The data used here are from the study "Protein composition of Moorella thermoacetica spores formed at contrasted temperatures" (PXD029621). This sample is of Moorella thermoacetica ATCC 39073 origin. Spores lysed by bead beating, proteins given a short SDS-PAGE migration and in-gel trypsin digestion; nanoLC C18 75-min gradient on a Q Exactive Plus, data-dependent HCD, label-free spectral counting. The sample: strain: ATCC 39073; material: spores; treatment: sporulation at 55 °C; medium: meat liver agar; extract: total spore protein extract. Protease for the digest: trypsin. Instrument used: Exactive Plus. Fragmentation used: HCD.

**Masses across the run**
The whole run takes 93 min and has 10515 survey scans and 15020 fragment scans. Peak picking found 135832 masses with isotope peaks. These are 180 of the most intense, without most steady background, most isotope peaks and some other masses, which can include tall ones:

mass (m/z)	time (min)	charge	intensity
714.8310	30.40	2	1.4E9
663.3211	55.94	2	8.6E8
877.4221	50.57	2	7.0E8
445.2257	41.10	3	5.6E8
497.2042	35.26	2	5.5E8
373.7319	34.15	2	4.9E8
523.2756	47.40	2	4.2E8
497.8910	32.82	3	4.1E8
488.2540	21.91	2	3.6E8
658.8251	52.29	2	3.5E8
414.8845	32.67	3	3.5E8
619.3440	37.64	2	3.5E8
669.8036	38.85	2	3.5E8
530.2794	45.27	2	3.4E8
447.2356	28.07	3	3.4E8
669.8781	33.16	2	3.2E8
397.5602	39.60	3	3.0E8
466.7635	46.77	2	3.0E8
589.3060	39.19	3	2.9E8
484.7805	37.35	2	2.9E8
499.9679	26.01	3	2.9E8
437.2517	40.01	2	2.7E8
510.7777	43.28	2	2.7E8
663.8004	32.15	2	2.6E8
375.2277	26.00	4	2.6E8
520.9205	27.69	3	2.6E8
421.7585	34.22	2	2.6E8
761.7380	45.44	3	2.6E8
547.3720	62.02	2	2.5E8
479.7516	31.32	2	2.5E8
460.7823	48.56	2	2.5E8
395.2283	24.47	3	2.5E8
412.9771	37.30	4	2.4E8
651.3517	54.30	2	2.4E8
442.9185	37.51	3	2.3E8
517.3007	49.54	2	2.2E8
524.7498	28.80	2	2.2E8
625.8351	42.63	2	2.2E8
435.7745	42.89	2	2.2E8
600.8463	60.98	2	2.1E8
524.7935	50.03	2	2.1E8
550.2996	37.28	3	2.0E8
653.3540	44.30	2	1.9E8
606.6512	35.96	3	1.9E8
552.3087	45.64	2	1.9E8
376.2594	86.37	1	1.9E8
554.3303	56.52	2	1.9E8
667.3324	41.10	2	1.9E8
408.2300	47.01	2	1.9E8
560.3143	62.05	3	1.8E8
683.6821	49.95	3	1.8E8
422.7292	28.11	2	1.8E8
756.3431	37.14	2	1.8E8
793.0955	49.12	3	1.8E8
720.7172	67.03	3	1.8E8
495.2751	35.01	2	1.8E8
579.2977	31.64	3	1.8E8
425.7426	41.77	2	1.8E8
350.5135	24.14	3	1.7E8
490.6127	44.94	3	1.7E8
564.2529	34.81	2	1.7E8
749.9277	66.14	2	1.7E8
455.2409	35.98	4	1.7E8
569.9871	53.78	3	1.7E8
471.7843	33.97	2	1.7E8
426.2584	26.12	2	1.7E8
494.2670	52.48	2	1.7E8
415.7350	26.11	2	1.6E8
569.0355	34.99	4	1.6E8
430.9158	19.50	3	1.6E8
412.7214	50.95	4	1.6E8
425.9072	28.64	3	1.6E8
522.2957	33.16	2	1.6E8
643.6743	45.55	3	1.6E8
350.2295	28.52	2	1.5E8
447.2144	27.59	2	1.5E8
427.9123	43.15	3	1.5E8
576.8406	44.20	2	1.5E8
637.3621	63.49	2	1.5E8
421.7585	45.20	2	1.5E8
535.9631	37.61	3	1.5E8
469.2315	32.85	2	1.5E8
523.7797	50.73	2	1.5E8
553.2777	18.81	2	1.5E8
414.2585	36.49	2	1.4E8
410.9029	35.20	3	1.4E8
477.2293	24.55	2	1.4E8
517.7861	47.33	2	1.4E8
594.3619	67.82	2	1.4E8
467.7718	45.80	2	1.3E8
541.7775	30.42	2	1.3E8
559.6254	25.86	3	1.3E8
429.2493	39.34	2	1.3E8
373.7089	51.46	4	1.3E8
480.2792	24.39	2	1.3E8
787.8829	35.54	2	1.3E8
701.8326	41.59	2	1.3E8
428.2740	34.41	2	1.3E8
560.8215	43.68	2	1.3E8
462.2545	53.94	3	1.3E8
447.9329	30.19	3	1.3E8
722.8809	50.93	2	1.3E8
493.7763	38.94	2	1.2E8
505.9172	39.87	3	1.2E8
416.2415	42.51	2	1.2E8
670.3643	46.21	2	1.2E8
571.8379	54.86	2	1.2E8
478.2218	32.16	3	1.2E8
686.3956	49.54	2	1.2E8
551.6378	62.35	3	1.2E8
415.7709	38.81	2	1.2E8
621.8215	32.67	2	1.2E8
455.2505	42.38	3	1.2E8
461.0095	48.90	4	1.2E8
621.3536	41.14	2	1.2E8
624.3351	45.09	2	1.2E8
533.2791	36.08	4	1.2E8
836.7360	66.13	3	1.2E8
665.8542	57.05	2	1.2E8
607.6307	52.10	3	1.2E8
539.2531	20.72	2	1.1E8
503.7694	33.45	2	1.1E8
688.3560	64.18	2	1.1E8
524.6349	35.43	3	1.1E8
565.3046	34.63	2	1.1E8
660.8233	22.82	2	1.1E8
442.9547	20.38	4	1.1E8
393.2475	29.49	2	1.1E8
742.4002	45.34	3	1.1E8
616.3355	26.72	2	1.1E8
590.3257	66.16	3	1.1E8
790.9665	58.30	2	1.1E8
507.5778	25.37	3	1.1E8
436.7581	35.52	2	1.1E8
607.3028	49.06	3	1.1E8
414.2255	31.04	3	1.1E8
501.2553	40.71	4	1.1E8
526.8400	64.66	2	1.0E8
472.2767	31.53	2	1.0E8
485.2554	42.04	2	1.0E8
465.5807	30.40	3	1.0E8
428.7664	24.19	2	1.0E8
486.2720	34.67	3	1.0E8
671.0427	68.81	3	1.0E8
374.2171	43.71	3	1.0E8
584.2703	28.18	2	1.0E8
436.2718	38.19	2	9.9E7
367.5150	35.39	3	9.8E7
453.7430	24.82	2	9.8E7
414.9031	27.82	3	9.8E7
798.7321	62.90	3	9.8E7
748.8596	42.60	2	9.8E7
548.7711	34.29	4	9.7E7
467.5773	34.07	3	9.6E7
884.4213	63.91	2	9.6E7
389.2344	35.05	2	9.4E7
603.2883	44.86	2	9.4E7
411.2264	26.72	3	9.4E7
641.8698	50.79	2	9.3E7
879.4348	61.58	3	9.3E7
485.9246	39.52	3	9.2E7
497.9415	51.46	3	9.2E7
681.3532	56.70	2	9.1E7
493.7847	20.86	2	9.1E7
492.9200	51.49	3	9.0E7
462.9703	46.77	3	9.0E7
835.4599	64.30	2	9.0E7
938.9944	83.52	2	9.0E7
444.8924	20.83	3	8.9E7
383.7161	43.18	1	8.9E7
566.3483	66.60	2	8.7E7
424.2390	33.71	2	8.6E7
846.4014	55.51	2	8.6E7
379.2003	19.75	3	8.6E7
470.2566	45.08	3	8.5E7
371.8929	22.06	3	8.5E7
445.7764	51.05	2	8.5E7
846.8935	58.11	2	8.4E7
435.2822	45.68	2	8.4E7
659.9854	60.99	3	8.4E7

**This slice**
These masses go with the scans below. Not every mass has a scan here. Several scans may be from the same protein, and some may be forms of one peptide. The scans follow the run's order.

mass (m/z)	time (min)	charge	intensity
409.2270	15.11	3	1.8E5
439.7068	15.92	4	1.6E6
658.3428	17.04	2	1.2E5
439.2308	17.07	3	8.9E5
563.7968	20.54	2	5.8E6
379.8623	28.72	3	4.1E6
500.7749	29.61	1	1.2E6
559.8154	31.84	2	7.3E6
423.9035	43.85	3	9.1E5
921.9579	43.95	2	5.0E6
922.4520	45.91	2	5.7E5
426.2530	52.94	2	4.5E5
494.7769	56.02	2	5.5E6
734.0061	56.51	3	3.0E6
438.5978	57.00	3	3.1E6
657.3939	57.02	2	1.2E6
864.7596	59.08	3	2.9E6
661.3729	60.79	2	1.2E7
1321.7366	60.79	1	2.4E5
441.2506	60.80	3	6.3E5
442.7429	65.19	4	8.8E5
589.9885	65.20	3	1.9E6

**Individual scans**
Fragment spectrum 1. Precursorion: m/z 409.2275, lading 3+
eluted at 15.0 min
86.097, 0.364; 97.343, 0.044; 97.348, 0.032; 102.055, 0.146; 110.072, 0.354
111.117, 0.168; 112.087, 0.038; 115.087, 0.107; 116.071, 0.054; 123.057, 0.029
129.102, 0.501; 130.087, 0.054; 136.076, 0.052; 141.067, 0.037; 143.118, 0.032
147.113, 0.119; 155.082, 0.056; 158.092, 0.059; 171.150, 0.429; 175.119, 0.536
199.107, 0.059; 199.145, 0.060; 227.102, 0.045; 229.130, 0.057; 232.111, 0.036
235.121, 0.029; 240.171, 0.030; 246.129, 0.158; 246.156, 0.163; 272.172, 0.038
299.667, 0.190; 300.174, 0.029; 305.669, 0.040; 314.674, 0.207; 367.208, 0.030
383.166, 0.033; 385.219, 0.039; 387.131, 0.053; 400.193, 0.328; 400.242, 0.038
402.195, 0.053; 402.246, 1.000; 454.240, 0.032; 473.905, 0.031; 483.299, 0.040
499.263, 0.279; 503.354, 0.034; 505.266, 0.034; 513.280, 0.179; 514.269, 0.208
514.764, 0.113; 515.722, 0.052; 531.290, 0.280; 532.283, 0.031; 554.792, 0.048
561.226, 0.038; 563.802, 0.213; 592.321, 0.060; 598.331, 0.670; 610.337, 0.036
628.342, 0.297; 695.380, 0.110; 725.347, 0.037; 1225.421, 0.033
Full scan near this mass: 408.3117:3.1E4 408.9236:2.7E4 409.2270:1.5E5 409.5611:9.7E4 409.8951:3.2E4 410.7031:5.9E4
Sequences that fit:
  VVRQDPEGVAR (confidence 99%)
Protein: Serine--tRNA ligase (serS, Q2RMH8)
Assigned peaks: Imm-E at 102.055, Imm-R-NH3 at 112.087, y1-NH3 at 158.092, a2 at 171.150, y1 at 175.119, int(PE-CO) at 199.107, b2 at 199.145, int(PE) at 227.102, y2-NH3 at 229.130, y2 at 246.156, b5²⁺ at 299.667, y6-H2O²⁺ at 305.669, y6²⁺ at 314.674, y4-NH3 at 385.219, int(RQD) at 400.193, y4 at 402.246, b4 at 483.299, int(VRQD) at 499.263, y9-H2O²⁺ at 505.266, y5-H2O at 513.280, y9²⁺ at 514.269, y5 at 531.290, y10-H2O²⁺ at 554.792, y10²⁺ at 563.802, b5 at 598.331, y6-H2O at 610.337, y6 at 628.342, b6 at 695.380

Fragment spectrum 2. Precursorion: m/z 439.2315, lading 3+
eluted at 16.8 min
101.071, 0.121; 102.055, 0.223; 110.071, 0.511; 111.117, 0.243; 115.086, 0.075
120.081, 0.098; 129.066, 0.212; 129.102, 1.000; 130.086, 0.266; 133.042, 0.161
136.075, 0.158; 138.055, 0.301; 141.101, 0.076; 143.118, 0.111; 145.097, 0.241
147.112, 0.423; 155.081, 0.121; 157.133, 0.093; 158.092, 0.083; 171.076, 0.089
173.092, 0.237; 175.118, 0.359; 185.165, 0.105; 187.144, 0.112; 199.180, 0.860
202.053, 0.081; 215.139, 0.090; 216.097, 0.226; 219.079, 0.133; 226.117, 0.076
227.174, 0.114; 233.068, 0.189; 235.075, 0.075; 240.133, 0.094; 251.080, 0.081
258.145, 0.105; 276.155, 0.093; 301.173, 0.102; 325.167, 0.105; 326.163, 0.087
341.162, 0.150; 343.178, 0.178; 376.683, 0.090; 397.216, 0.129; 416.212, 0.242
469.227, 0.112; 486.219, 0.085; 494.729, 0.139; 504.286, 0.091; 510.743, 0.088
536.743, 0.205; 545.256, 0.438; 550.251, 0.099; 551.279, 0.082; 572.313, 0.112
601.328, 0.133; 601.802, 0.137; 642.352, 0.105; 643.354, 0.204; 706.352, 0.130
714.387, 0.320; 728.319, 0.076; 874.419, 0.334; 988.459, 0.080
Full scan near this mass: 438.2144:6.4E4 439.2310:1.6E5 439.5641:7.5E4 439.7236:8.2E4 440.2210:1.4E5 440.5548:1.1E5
Sequences that fit:
  IITNC[Carbamidomethyl]AARPGDK (confidence 99%)
Protein: Selenide, water dikinase (selD, Q2RI12)
Assigned peaks: y1-H2O at 129.102, y1-NH3 at 130.086, Imm-C(cam) at 133.042, y1 at 147.112, a2 at 199.180, b2 at 227.174, y4 at 416.212, y9-NH3²⁺ at 486.219, y9²⁺ at 494.729, y10-NH3²⁺ at 536.743, y10²⁺ at 545.256, y5 at 572.313, y11²⁺ at 601.802, y6 at 643.354, y7 at 714.387, y8 at 874.419, y9 at 988.459

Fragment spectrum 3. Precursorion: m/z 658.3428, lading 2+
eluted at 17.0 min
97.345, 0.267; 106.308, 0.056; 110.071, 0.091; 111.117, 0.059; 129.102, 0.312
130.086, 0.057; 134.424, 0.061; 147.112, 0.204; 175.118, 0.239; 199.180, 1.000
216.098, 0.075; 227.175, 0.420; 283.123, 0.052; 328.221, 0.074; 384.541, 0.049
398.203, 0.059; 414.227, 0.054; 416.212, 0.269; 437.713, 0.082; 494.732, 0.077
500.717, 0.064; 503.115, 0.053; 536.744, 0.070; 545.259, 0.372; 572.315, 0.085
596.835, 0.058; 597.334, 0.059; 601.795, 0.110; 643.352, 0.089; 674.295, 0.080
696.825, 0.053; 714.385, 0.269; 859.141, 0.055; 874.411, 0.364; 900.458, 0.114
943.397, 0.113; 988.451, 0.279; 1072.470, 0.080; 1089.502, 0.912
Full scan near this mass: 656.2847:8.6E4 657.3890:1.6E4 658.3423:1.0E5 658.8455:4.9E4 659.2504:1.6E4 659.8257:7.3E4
Same neutral mass as scan 2, at another charge and at about the same time. Shared peaks include scan 2's y5, y6, y7, y8, y9, y9²⁺, y10²⁺ and y11²⁺.
Sequences that fit:
  IITNC[Carbamidomethyl]AARPGDK (confidence 99%)
Protein: Selenide, water dikinase (selD, Q2RI12)
Assigned peaks: y1-H2O at 129.102, y1-NH3 at 130.086, y1 at 147.112, a2 at 199.180, int(TN) at 216.098, b2 at 227.175, b3 at 328.221, y4-H2O at 398.203, y4 at 416.212, y8²⁺ at 437.713, y9²⁺ at 494.732, y10-NH3²⁺ at 536.744, y10²⁺ at 545.259, y5 at 572.315, y11²⁺ at 601.795, y6 at 643.352, y7 at 714.385, y8 at 874.411, b8 at 900.458, y9 at 988.451, y10-NH3 at 1072.470, y10 at 1089.502

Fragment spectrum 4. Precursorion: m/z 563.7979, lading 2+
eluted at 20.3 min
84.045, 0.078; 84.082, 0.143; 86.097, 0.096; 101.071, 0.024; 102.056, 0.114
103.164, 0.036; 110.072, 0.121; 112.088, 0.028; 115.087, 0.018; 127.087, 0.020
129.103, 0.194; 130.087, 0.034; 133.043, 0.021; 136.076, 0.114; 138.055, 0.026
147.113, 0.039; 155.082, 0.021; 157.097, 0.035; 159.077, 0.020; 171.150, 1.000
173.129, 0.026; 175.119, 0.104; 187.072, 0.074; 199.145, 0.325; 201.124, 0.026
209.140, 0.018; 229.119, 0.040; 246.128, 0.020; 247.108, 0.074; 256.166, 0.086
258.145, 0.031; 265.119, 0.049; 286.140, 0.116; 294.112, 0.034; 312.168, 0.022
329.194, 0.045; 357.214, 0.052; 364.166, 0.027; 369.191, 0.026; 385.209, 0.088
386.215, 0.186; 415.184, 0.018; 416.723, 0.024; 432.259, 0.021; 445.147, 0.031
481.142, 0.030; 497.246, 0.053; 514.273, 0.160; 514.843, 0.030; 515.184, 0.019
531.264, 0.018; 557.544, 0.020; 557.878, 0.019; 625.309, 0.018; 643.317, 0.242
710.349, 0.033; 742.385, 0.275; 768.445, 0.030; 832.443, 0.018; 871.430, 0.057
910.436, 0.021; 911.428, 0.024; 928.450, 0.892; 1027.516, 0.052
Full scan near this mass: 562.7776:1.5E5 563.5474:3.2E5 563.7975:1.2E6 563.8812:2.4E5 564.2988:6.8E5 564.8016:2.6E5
Sequences that fit:
  VVGEVEQGPGR (confidence 99%)
Protein: Selenide, water dikinase (selD, Q2RI12)
Assigned peaks: Imm-E-H2O at 84.045, Imm-Q at 101.071, Imm-E at 102.056, Imm-R-NH3 at 112.088, int(GP-CO) at 127.087, int(VG-CO) at 129.103, int(GP) at 155.082, int(VG) at 157.097, int(GE-CO) at 159.077, a2 at 171.150, y1 at 175.119, int(GE) at 187.072, b2 at 199.145, int(EV-CO) at 201.124, int(EV) at 229.119, b3 at 256.166, int(VGE) at 286.140, y3-NH3 at 312.168, y3 at 329.194, a4 at 357.214, y4-NH3 at 369.191, b4 at 385.209, y4 at 386.215, int(GEVE) at 415.184, y5-NH3 at 497.246, y5 at 514.273, y6-H2O at 625.309, y6 at 643.317, y7 at 742.385, y8 at 871.430, y9-H2O at 910.436, y9-NH3 at 911.428, y9 at 928.450, y10 at 1027.516

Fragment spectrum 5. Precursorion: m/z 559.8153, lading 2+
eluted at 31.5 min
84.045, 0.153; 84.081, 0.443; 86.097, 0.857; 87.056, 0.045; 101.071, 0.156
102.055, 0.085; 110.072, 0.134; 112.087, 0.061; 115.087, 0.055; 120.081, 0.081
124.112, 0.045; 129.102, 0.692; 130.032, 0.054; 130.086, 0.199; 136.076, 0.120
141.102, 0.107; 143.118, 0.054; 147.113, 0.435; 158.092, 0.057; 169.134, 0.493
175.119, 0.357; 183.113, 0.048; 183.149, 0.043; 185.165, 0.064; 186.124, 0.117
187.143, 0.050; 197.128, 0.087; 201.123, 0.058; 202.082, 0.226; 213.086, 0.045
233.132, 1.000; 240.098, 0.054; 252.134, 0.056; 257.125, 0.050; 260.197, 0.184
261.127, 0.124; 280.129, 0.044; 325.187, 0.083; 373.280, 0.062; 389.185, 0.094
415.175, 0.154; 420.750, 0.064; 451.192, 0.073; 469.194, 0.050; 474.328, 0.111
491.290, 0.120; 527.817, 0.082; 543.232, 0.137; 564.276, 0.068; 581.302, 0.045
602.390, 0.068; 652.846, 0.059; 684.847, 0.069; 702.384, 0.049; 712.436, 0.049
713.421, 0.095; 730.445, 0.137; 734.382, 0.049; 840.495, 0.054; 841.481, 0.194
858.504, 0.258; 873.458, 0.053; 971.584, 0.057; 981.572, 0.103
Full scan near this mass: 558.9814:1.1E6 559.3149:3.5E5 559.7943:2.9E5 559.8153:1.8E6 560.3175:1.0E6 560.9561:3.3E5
Sequences that fit:
  M[Oxidation]IQQQTLLK (confidence 99%)
Protein: Large ribosomal subunit protein uL14 (rplN, Q2RFQ7)
Assigned peaks: Imm-Q-NH3 at 84.045, Imm-K-NH3 at 84.081, Imm-L/I at 86.097, Imm-Q at 101.071, y1-H2O at 129.102, y1-NH3 at 130.086, y1 at 147.113, b2-CH4SO at 197.128, a2 at 233.132, int(QQ) at 257.125, y2 at 260.197, b2 at 261.127, b3-CH4SO at 325.187, y3 at 373.280, b3 at 389.185, y7-H2O²⁺ at 420.750, y4 at 474.328, parent-CH4SO²⁺ at 527.817, b5-CH4SO at 581.302, y5 at 602.390, y6-H2O at 712.436, y6-NH3 at 713.421, y6 at 730.445, y7-H2O at 840.495, y7-NH3 at 841.481, y7 at 858.504, y8 at 971.584

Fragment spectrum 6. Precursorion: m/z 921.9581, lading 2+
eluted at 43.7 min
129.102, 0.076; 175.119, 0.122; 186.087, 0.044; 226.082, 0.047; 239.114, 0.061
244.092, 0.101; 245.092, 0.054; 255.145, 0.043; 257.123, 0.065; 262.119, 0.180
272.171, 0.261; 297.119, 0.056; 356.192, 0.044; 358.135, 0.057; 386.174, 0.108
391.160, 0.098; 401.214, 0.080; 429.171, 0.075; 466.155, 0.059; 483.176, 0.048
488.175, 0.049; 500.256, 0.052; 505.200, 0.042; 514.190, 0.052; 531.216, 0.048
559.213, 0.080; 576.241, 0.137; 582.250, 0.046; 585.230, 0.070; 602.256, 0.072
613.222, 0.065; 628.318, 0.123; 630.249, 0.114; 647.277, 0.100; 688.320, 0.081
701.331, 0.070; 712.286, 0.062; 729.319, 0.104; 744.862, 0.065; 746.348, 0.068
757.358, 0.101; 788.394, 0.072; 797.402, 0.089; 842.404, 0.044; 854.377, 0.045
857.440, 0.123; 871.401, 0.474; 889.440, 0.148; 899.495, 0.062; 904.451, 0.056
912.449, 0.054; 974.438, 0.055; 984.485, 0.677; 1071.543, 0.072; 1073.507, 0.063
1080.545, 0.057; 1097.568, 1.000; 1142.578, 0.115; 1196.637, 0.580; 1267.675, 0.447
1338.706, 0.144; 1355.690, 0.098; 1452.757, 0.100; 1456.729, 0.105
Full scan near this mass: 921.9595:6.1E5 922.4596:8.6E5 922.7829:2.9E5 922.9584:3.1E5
Sequences that fit:
  FNENAAVIINEQNNPR (confidence 99%)
Protein: Large ribosomal subunit protein uL14 (rplN, Q2RFQ7)
Assigned peaks: y1 at 175.119, int(NA) at 186.087, int(NE-H2O) at 226.082, int(NE) at 244.092, b2-NH3 at 245.092, y2-NH3 at 255.145, int(NAA) at 257.123, b2 at 262.119, y2 at 272.171, int(NAAV) at 356.192, int(NEN) at 358.135, b3 at 391.160, int(NENA) at 429.171, b4-NH3 at 488.175, y4 at 500.256, b4 at 505.200, b5-NH3 at 559.213, b5 at 576.241, y5 at 628.318, b6-NH3 at 630.249, b6 at 647.277, b7-NH3 at 729.319, b7 at 746.348, y6 at 757.358, b8-NH3 at 842.404, y7-NH3 at 854.377, y7 at 871.401, y8 at 984.485, y9-NH3 at 1080.545, y9 at 1097.568, y10 at 1196.637, y11 at 1267.675, y12 at 1338.706, y13 at 1452.757

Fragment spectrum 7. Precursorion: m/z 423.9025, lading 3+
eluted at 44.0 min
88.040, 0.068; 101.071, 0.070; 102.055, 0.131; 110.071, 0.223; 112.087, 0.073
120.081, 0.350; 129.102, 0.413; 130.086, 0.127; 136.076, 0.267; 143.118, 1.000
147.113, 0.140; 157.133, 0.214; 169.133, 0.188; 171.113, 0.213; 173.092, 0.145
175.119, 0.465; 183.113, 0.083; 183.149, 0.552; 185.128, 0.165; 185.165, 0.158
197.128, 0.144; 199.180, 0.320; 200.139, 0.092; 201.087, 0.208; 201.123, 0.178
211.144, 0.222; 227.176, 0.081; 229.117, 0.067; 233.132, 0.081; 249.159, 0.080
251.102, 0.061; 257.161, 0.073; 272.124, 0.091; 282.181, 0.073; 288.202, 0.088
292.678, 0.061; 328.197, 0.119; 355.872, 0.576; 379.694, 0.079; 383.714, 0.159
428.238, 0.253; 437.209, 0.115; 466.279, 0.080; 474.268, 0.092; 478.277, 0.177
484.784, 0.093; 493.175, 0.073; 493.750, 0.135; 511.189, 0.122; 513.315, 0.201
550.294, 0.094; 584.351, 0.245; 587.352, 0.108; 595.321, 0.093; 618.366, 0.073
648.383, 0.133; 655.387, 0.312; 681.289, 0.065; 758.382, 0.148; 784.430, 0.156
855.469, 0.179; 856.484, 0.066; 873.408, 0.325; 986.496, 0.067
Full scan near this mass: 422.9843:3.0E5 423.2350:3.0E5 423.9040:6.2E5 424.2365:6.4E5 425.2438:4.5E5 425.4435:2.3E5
Sequences that fit:
  AVLLDYEKYR (confidence 90%)
Protein: Antitoxin (Moth_0653, Q2RKQ8)
Assigned peaks: Imm-D at 88.040, Imm-E at 102.055, Imm-R-NH3 at 112.087, Imm-Y at 136.076, a2 at 143.118, b2 at 171.113, y1 at 175.119, y5²⁺ at 379.694, y6²⁺ at 437.209, y3 at 466.279, y7²⁺ at 493.750, y8²⁺ at 550.294, y4 at 595.321, y5 at 758.382, y6 at 873.408, y7 at 986.496

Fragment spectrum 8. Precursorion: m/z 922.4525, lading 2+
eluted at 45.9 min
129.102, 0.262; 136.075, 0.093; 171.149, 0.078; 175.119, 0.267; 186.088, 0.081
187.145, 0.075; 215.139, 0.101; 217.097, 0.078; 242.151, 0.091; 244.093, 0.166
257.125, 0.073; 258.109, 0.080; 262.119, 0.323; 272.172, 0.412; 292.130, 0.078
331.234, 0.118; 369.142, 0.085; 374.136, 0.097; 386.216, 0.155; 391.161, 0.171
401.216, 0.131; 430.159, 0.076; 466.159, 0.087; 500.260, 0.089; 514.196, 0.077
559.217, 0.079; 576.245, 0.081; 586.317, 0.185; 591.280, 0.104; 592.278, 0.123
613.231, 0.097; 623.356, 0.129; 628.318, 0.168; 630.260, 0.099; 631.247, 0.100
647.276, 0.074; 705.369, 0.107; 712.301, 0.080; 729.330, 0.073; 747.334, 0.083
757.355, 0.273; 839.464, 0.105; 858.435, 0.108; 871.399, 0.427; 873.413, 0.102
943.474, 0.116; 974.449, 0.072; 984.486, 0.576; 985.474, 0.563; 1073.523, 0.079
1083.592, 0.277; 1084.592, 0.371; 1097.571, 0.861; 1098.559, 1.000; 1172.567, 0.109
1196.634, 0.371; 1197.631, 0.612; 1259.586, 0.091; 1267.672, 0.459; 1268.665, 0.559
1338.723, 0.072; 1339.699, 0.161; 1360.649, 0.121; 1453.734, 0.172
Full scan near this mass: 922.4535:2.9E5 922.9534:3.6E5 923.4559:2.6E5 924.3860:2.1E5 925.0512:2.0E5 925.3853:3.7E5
Sequences that fit: none found

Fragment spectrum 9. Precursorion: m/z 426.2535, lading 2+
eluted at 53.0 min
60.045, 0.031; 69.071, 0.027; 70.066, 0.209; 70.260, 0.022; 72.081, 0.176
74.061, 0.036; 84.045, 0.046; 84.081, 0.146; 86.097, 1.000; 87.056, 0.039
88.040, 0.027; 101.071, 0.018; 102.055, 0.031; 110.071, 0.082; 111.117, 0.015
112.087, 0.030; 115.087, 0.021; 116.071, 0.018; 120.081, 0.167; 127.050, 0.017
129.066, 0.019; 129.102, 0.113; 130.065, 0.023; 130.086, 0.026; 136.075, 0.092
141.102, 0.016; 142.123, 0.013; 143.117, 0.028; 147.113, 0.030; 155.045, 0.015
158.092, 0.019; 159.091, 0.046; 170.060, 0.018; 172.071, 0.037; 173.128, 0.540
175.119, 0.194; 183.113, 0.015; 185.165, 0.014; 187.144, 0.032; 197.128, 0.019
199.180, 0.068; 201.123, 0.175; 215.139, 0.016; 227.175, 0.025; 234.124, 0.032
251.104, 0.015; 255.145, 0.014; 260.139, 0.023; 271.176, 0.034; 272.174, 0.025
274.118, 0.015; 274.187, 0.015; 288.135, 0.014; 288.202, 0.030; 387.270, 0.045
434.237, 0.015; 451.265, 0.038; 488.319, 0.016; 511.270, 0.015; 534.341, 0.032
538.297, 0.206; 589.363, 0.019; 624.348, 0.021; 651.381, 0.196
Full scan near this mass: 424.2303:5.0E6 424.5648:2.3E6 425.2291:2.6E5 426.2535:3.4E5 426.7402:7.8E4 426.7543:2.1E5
Sequences that fit:
  SLISYLR (confidence 99%)
Protein: Chromosome segregation ATPases-like protein (Moth_0490, Q2RL69)
Assigned peaks: a1 at 60.045, Imm-L/I at 86.097, Imm-R-NH3 at 112.087, Imm-Y at 136.075, y1-NH3 at 158.092, a2 at 173.128, y1 at 175.119, b2-H2O at 183.113, int(LI-CO) at 199.180, b2 at 201.123, int(LI) at 227.175, int(SY) at 251.104, y2-NH3 at 271.176, y2 at 288.202, y3-NH3 at 434.237, y3 at 451.265, y4 at 538.297, y5 at 651.381

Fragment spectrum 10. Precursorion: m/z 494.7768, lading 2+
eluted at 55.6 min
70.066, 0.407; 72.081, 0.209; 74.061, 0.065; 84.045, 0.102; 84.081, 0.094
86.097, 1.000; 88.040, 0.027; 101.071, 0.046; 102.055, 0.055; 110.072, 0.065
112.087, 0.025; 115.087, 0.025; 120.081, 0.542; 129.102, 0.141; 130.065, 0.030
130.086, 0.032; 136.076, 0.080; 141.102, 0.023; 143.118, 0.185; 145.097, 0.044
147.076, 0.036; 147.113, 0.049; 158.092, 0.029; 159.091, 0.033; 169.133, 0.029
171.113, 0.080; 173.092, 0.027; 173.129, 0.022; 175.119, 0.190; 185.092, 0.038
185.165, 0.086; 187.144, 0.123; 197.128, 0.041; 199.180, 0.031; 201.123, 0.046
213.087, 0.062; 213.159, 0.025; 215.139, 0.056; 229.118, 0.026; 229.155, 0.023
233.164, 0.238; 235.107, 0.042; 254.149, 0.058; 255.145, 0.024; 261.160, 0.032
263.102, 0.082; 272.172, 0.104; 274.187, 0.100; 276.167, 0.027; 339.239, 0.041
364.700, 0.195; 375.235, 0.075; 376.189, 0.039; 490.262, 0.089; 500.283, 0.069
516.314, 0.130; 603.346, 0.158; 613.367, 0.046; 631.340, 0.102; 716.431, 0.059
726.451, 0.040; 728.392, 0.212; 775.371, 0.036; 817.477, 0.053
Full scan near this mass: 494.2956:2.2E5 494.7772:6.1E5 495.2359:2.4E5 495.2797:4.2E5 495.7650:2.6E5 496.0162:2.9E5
Sequences that fit:
  FDLLVEPR (confidence 75%)
  LFPDLEVR (confidence 10%)
The evidence is split between these peptides.
Protein: Chromosome segregation ATPases-like protein (Moth_0490, Q2RL69), if the peptide is right
Assigned peaks (first sequence): Imm-P at 70.066, Imm-V at 72.081, Imm-E-H2O at 84.045, Imm-L/I at 86.097, Imm-D at 88.040, Imm-E at 102.055, Imm-R-NH3 at 112.087, Imm-F at 120.081, y1-NH3 at 158.092, y1 at 175.119, int(LV-CO) at 185.165, int(DL-CO) at 201.123, int(LV) at 213.159, int(DL) at 229.118, a2 at 235.107, y2-NH3 at 255.145, b2 at 263.102, y2 at 272.172, b3 at 376.189, y4 at 500.283, y5 at 613.367, y6 at 726.451

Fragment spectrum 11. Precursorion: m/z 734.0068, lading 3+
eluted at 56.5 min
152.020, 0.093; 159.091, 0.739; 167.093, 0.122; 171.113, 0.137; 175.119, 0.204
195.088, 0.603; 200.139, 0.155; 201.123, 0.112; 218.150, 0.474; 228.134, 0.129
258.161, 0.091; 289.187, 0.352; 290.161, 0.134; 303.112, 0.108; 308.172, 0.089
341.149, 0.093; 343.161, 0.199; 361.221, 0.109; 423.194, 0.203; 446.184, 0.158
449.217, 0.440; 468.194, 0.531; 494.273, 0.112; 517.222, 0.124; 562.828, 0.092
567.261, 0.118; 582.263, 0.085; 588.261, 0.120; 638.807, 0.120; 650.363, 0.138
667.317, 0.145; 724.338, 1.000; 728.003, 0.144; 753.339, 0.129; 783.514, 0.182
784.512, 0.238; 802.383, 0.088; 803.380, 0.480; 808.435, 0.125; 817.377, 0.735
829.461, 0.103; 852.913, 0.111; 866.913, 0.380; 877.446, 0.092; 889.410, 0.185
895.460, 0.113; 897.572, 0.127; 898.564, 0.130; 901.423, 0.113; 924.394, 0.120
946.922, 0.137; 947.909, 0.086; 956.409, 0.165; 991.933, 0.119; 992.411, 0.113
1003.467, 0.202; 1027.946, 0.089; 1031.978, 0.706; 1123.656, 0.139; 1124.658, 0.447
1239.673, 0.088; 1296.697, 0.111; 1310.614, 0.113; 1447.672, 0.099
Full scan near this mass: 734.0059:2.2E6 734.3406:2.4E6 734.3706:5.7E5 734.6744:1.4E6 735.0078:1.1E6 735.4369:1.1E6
Sequences that fit: unassigned

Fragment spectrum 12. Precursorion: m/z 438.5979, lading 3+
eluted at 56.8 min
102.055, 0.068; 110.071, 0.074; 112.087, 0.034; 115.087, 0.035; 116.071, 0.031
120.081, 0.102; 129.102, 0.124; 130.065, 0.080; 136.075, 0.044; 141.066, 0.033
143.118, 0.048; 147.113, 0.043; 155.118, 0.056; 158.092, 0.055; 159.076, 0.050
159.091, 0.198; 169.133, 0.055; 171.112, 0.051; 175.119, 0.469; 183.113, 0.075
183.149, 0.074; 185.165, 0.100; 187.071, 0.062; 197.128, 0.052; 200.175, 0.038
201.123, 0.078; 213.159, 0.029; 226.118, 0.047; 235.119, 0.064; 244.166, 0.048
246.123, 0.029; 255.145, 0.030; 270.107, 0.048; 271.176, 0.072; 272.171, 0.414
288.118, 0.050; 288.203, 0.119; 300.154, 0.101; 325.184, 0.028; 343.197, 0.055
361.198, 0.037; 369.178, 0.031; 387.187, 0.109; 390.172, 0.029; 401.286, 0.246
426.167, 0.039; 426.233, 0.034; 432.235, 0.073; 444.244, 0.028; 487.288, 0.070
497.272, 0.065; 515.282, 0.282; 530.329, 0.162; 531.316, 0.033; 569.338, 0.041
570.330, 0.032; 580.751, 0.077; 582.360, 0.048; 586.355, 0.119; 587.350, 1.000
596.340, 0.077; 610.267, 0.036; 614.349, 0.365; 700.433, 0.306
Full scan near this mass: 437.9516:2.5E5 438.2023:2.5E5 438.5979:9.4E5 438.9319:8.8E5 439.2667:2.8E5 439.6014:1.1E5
Sequences that fit:
  KVDTAVLGEILR (confidence 99%)
Protein: Selenide, water dikinase (selD, Q2RI12)
Assigned peaks: Imm-E at 102.055, Imm-R-NH3 at 112.087, int(AV-CO) at 143.118, y1-NH3 at 158.092, int(GE-CO) at 159.076, int(AV) at 171.112, y1 at 175.119, int(VL-CO) at 185.165, int(GE) at 187.071, a2 at 200.175, int(VL) at 213.159, int(DTA-H2O) at 270.107, y2-NH3 at 271.176, int(DTA) at 288.118, y2 at 288.203, int(LGE) at 300.154, b3-H2O at 325.184, b3 at 343.197, int(VDTA) at 387.187, y3 at 401.286, b4-H2O at 426.233, b4 at 444.244, a5 at 487.288, b5-H2O at 497.272, b5 at 515.282, y4 at 530.329, y5-H2O at 569.338, a6 at 586.355, y5 at 587.350, b6-H2O at 596.340, b6 at 614.349, y6 at 700.433

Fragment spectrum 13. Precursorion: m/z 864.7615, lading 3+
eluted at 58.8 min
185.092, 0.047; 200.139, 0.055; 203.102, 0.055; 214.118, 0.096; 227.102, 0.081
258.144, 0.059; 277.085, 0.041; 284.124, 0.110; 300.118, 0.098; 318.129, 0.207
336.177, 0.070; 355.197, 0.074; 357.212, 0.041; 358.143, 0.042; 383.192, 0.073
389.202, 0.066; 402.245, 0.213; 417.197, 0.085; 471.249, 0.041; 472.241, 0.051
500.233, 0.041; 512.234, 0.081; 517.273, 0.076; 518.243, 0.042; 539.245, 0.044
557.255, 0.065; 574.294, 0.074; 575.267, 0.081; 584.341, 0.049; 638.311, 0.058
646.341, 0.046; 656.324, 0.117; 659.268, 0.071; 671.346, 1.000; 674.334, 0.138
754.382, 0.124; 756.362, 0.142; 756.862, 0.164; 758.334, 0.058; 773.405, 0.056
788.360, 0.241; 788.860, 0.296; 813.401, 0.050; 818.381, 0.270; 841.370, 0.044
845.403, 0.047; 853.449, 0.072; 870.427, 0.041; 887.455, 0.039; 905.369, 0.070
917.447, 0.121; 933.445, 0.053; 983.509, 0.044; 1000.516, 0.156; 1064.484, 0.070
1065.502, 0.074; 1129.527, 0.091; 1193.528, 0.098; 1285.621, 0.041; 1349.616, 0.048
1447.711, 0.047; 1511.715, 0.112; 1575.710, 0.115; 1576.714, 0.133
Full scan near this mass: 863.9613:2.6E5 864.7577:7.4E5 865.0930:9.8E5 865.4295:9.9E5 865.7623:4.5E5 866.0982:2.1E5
Sequences that fit: unknown

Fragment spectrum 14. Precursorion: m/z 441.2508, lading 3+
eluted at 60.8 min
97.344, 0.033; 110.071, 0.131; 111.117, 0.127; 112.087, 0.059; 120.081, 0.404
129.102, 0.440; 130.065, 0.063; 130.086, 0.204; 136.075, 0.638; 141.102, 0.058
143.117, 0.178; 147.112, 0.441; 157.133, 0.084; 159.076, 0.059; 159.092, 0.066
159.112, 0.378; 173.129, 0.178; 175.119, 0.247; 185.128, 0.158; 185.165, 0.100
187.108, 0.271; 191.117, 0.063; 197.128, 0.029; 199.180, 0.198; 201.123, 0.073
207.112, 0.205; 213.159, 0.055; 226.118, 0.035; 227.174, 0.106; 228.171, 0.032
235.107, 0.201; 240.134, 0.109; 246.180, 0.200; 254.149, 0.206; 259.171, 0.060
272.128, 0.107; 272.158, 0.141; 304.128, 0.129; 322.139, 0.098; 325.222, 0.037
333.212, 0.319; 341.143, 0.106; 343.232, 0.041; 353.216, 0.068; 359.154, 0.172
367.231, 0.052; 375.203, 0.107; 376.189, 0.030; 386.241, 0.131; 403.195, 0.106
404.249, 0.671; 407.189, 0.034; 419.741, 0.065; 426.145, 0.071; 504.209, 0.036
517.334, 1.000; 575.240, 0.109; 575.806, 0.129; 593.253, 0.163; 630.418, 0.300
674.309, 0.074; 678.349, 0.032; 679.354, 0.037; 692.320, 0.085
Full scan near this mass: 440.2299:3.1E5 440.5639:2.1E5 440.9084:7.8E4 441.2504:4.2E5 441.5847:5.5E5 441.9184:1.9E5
Sequences that fit:
  YASVGDVIIASVK (confidence 99%)
Protein: Large ribosomal subunit protein uL14 (rplN, Q2RFQ7)
Assigned peaks: y1-H2O at 129.102, y1-NH3 at 130.086, Imm-Y at 136.075, y1 at 147.112, int(IA-CO) at 157.133, int(AS) at 159.076, int(SV-CO) at 159.112, int(IA) at 185.128, int(VI-CO) at 185.165, int(SV) at 187.108, int(II-CO) at 199.180, a2 at 207.112, int(VI) at 213.159, int(II) at 227.174, y2-H2O at 228.171, b2 at 235.107, y2 at 246.180, int(IAS-H2O) at 254.149, y5²⁺ at 259.171, int(IAS) at 272.158, b3-H2O at 304.128, b3 at 322.139, y3 at 333.212, int(SVGD) at 359.154, y4-H2O at 386.241, b4-H2O at 403.195, y4 at 404.249, y5 at 517.334, b6-H2O at 575.240, b6 at 593.253, y6 at 630.418, b7-H2O at 674.309, b7 at 692.320

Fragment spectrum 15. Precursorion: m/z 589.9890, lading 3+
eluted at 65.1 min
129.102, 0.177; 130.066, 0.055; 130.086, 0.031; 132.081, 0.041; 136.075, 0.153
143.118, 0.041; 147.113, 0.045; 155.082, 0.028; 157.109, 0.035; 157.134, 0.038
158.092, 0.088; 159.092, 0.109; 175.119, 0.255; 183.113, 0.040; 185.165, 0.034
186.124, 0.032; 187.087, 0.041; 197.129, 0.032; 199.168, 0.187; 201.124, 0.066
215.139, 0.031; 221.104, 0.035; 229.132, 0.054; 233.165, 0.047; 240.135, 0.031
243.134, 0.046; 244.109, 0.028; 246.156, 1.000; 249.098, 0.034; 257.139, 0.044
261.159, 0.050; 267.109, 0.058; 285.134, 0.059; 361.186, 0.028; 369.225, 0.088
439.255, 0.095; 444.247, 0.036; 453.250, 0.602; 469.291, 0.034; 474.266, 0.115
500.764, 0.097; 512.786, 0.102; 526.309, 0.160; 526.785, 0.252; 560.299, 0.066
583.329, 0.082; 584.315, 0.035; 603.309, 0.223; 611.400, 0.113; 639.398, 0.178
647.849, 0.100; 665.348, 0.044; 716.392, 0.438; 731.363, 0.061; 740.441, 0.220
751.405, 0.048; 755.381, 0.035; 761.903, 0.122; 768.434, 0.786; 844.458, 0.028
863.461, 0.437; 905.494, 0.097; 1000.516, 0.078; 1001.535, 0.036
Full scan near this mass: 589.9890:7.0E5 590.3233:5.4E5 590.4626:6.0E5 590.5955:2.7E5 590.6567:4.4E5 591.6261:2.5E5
Sequences that fit:
  RGLAAGLEHFLELDAR (confidence 99%)
Protein: Serine--tRNA ligase (serS, Q2RMH8)
Assigned peaks: y1-H2O at 157.109, y1-NH3 at 158.092, y1 at 175.119, int(LE-CO) at 215.139, y2-NH3 at 229.132, int(FL-CO) at 233.165, int(LE) at 243.134, y2 at 246.156, int(EH-H2O) at 249.098, int(HF-CO) at 257.139, int(FL) at 261.159, int(EH) at 267.109, int(HF) at 285.134, y3 at 361.186, b9-H2O²⁺ at 444.247, b9²⁺ at 453.250, b5 at 469.291, y4 at 474.266, y8²⁺ at 500.764, b6 at 526.309, b10²⁺ at 526.785, b11²⁺ at 583.329, parent-NH3³⁺ at 584.315, y5 at 603.309, a7 at 611.400, b7 at 639.398, b12²⁺ at 647.849, y6 at 716.392, a8 at 740.441, b8-NH3 at 751.405, b14²⁺ at 761.903, b8 at 768.434, y7 at 863.461, b9 at 905.494, y8 at 1000.516

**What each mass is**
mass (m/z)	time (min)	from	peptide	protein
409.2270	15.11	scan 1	VVRQDPEGVAR	serS
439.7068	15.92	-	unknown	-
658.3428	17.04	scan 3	IITNC[Carbamidomethyl]AARPGDK	selD
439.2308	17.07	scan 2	IITNC[Carbamidomethyl]AARPGDK	selD
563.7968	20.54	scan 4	VVGEVEQGPGR	selD
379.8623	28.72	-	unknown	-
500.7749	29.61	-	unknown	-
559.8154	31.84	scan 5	M[Oxidation]IQQQTLLK	rplN
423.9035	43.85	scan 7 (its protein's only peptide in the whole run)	AVLLDYEKYR	Antitoxin (Q2RKQ8) (rests on one peptide)
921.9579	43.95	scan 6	FNENAAVIINEQNNPR	rplN
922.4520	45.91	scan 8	unknown	-
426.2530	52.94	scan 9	SLISYLR	Chromosome segregation ATPases-like protein (Q2RL69)
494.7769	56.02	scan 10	FDLLVEPR (uncertain)	Chromosome segregation ATPases-like protein (Q2RL69), if the peptide is right
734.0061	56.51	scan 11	unknown	-
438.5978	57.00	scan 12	KVDTAVLGEILR	selD
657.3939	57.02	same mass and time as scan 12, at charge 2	KVDTAVLGEILR	selD
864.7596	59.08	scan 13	unknown	-
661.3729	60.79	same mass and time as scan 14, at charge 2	YASVGDVIIASVK	rplN
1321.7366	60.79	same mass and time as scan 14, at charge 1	YASVGDVIIASVK	rplN
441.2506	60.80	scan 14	YASVGDVIIASVK	rplN
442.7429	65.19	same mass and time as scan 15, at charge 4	RGLAAGLEHFLELDAR	serS
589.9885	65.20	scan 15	RGLAAGLEHFLELDAR	serS

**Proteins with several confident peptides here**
- Scans 1 and 15: 2 peptides of Serine--tRNA ligase (serS, Q2RMH8). These scans cover residues 6-16 and 21-36 of its 427 residues.
- Scans 2, 3, 4 and 12: 3 peptides of Selenide, water dikinase (selD, Q2RI12). These scans cover residues 91-102, 141-152 and 313-323 of its 328 residues.
- Scans 5, 6 and 14: 3 peptides of Large ribosomal subunit protein uL14 (rplN, Q2RFQ7). These scans cover residues 1-9, 32-44 and 79-94 of its 122 residues.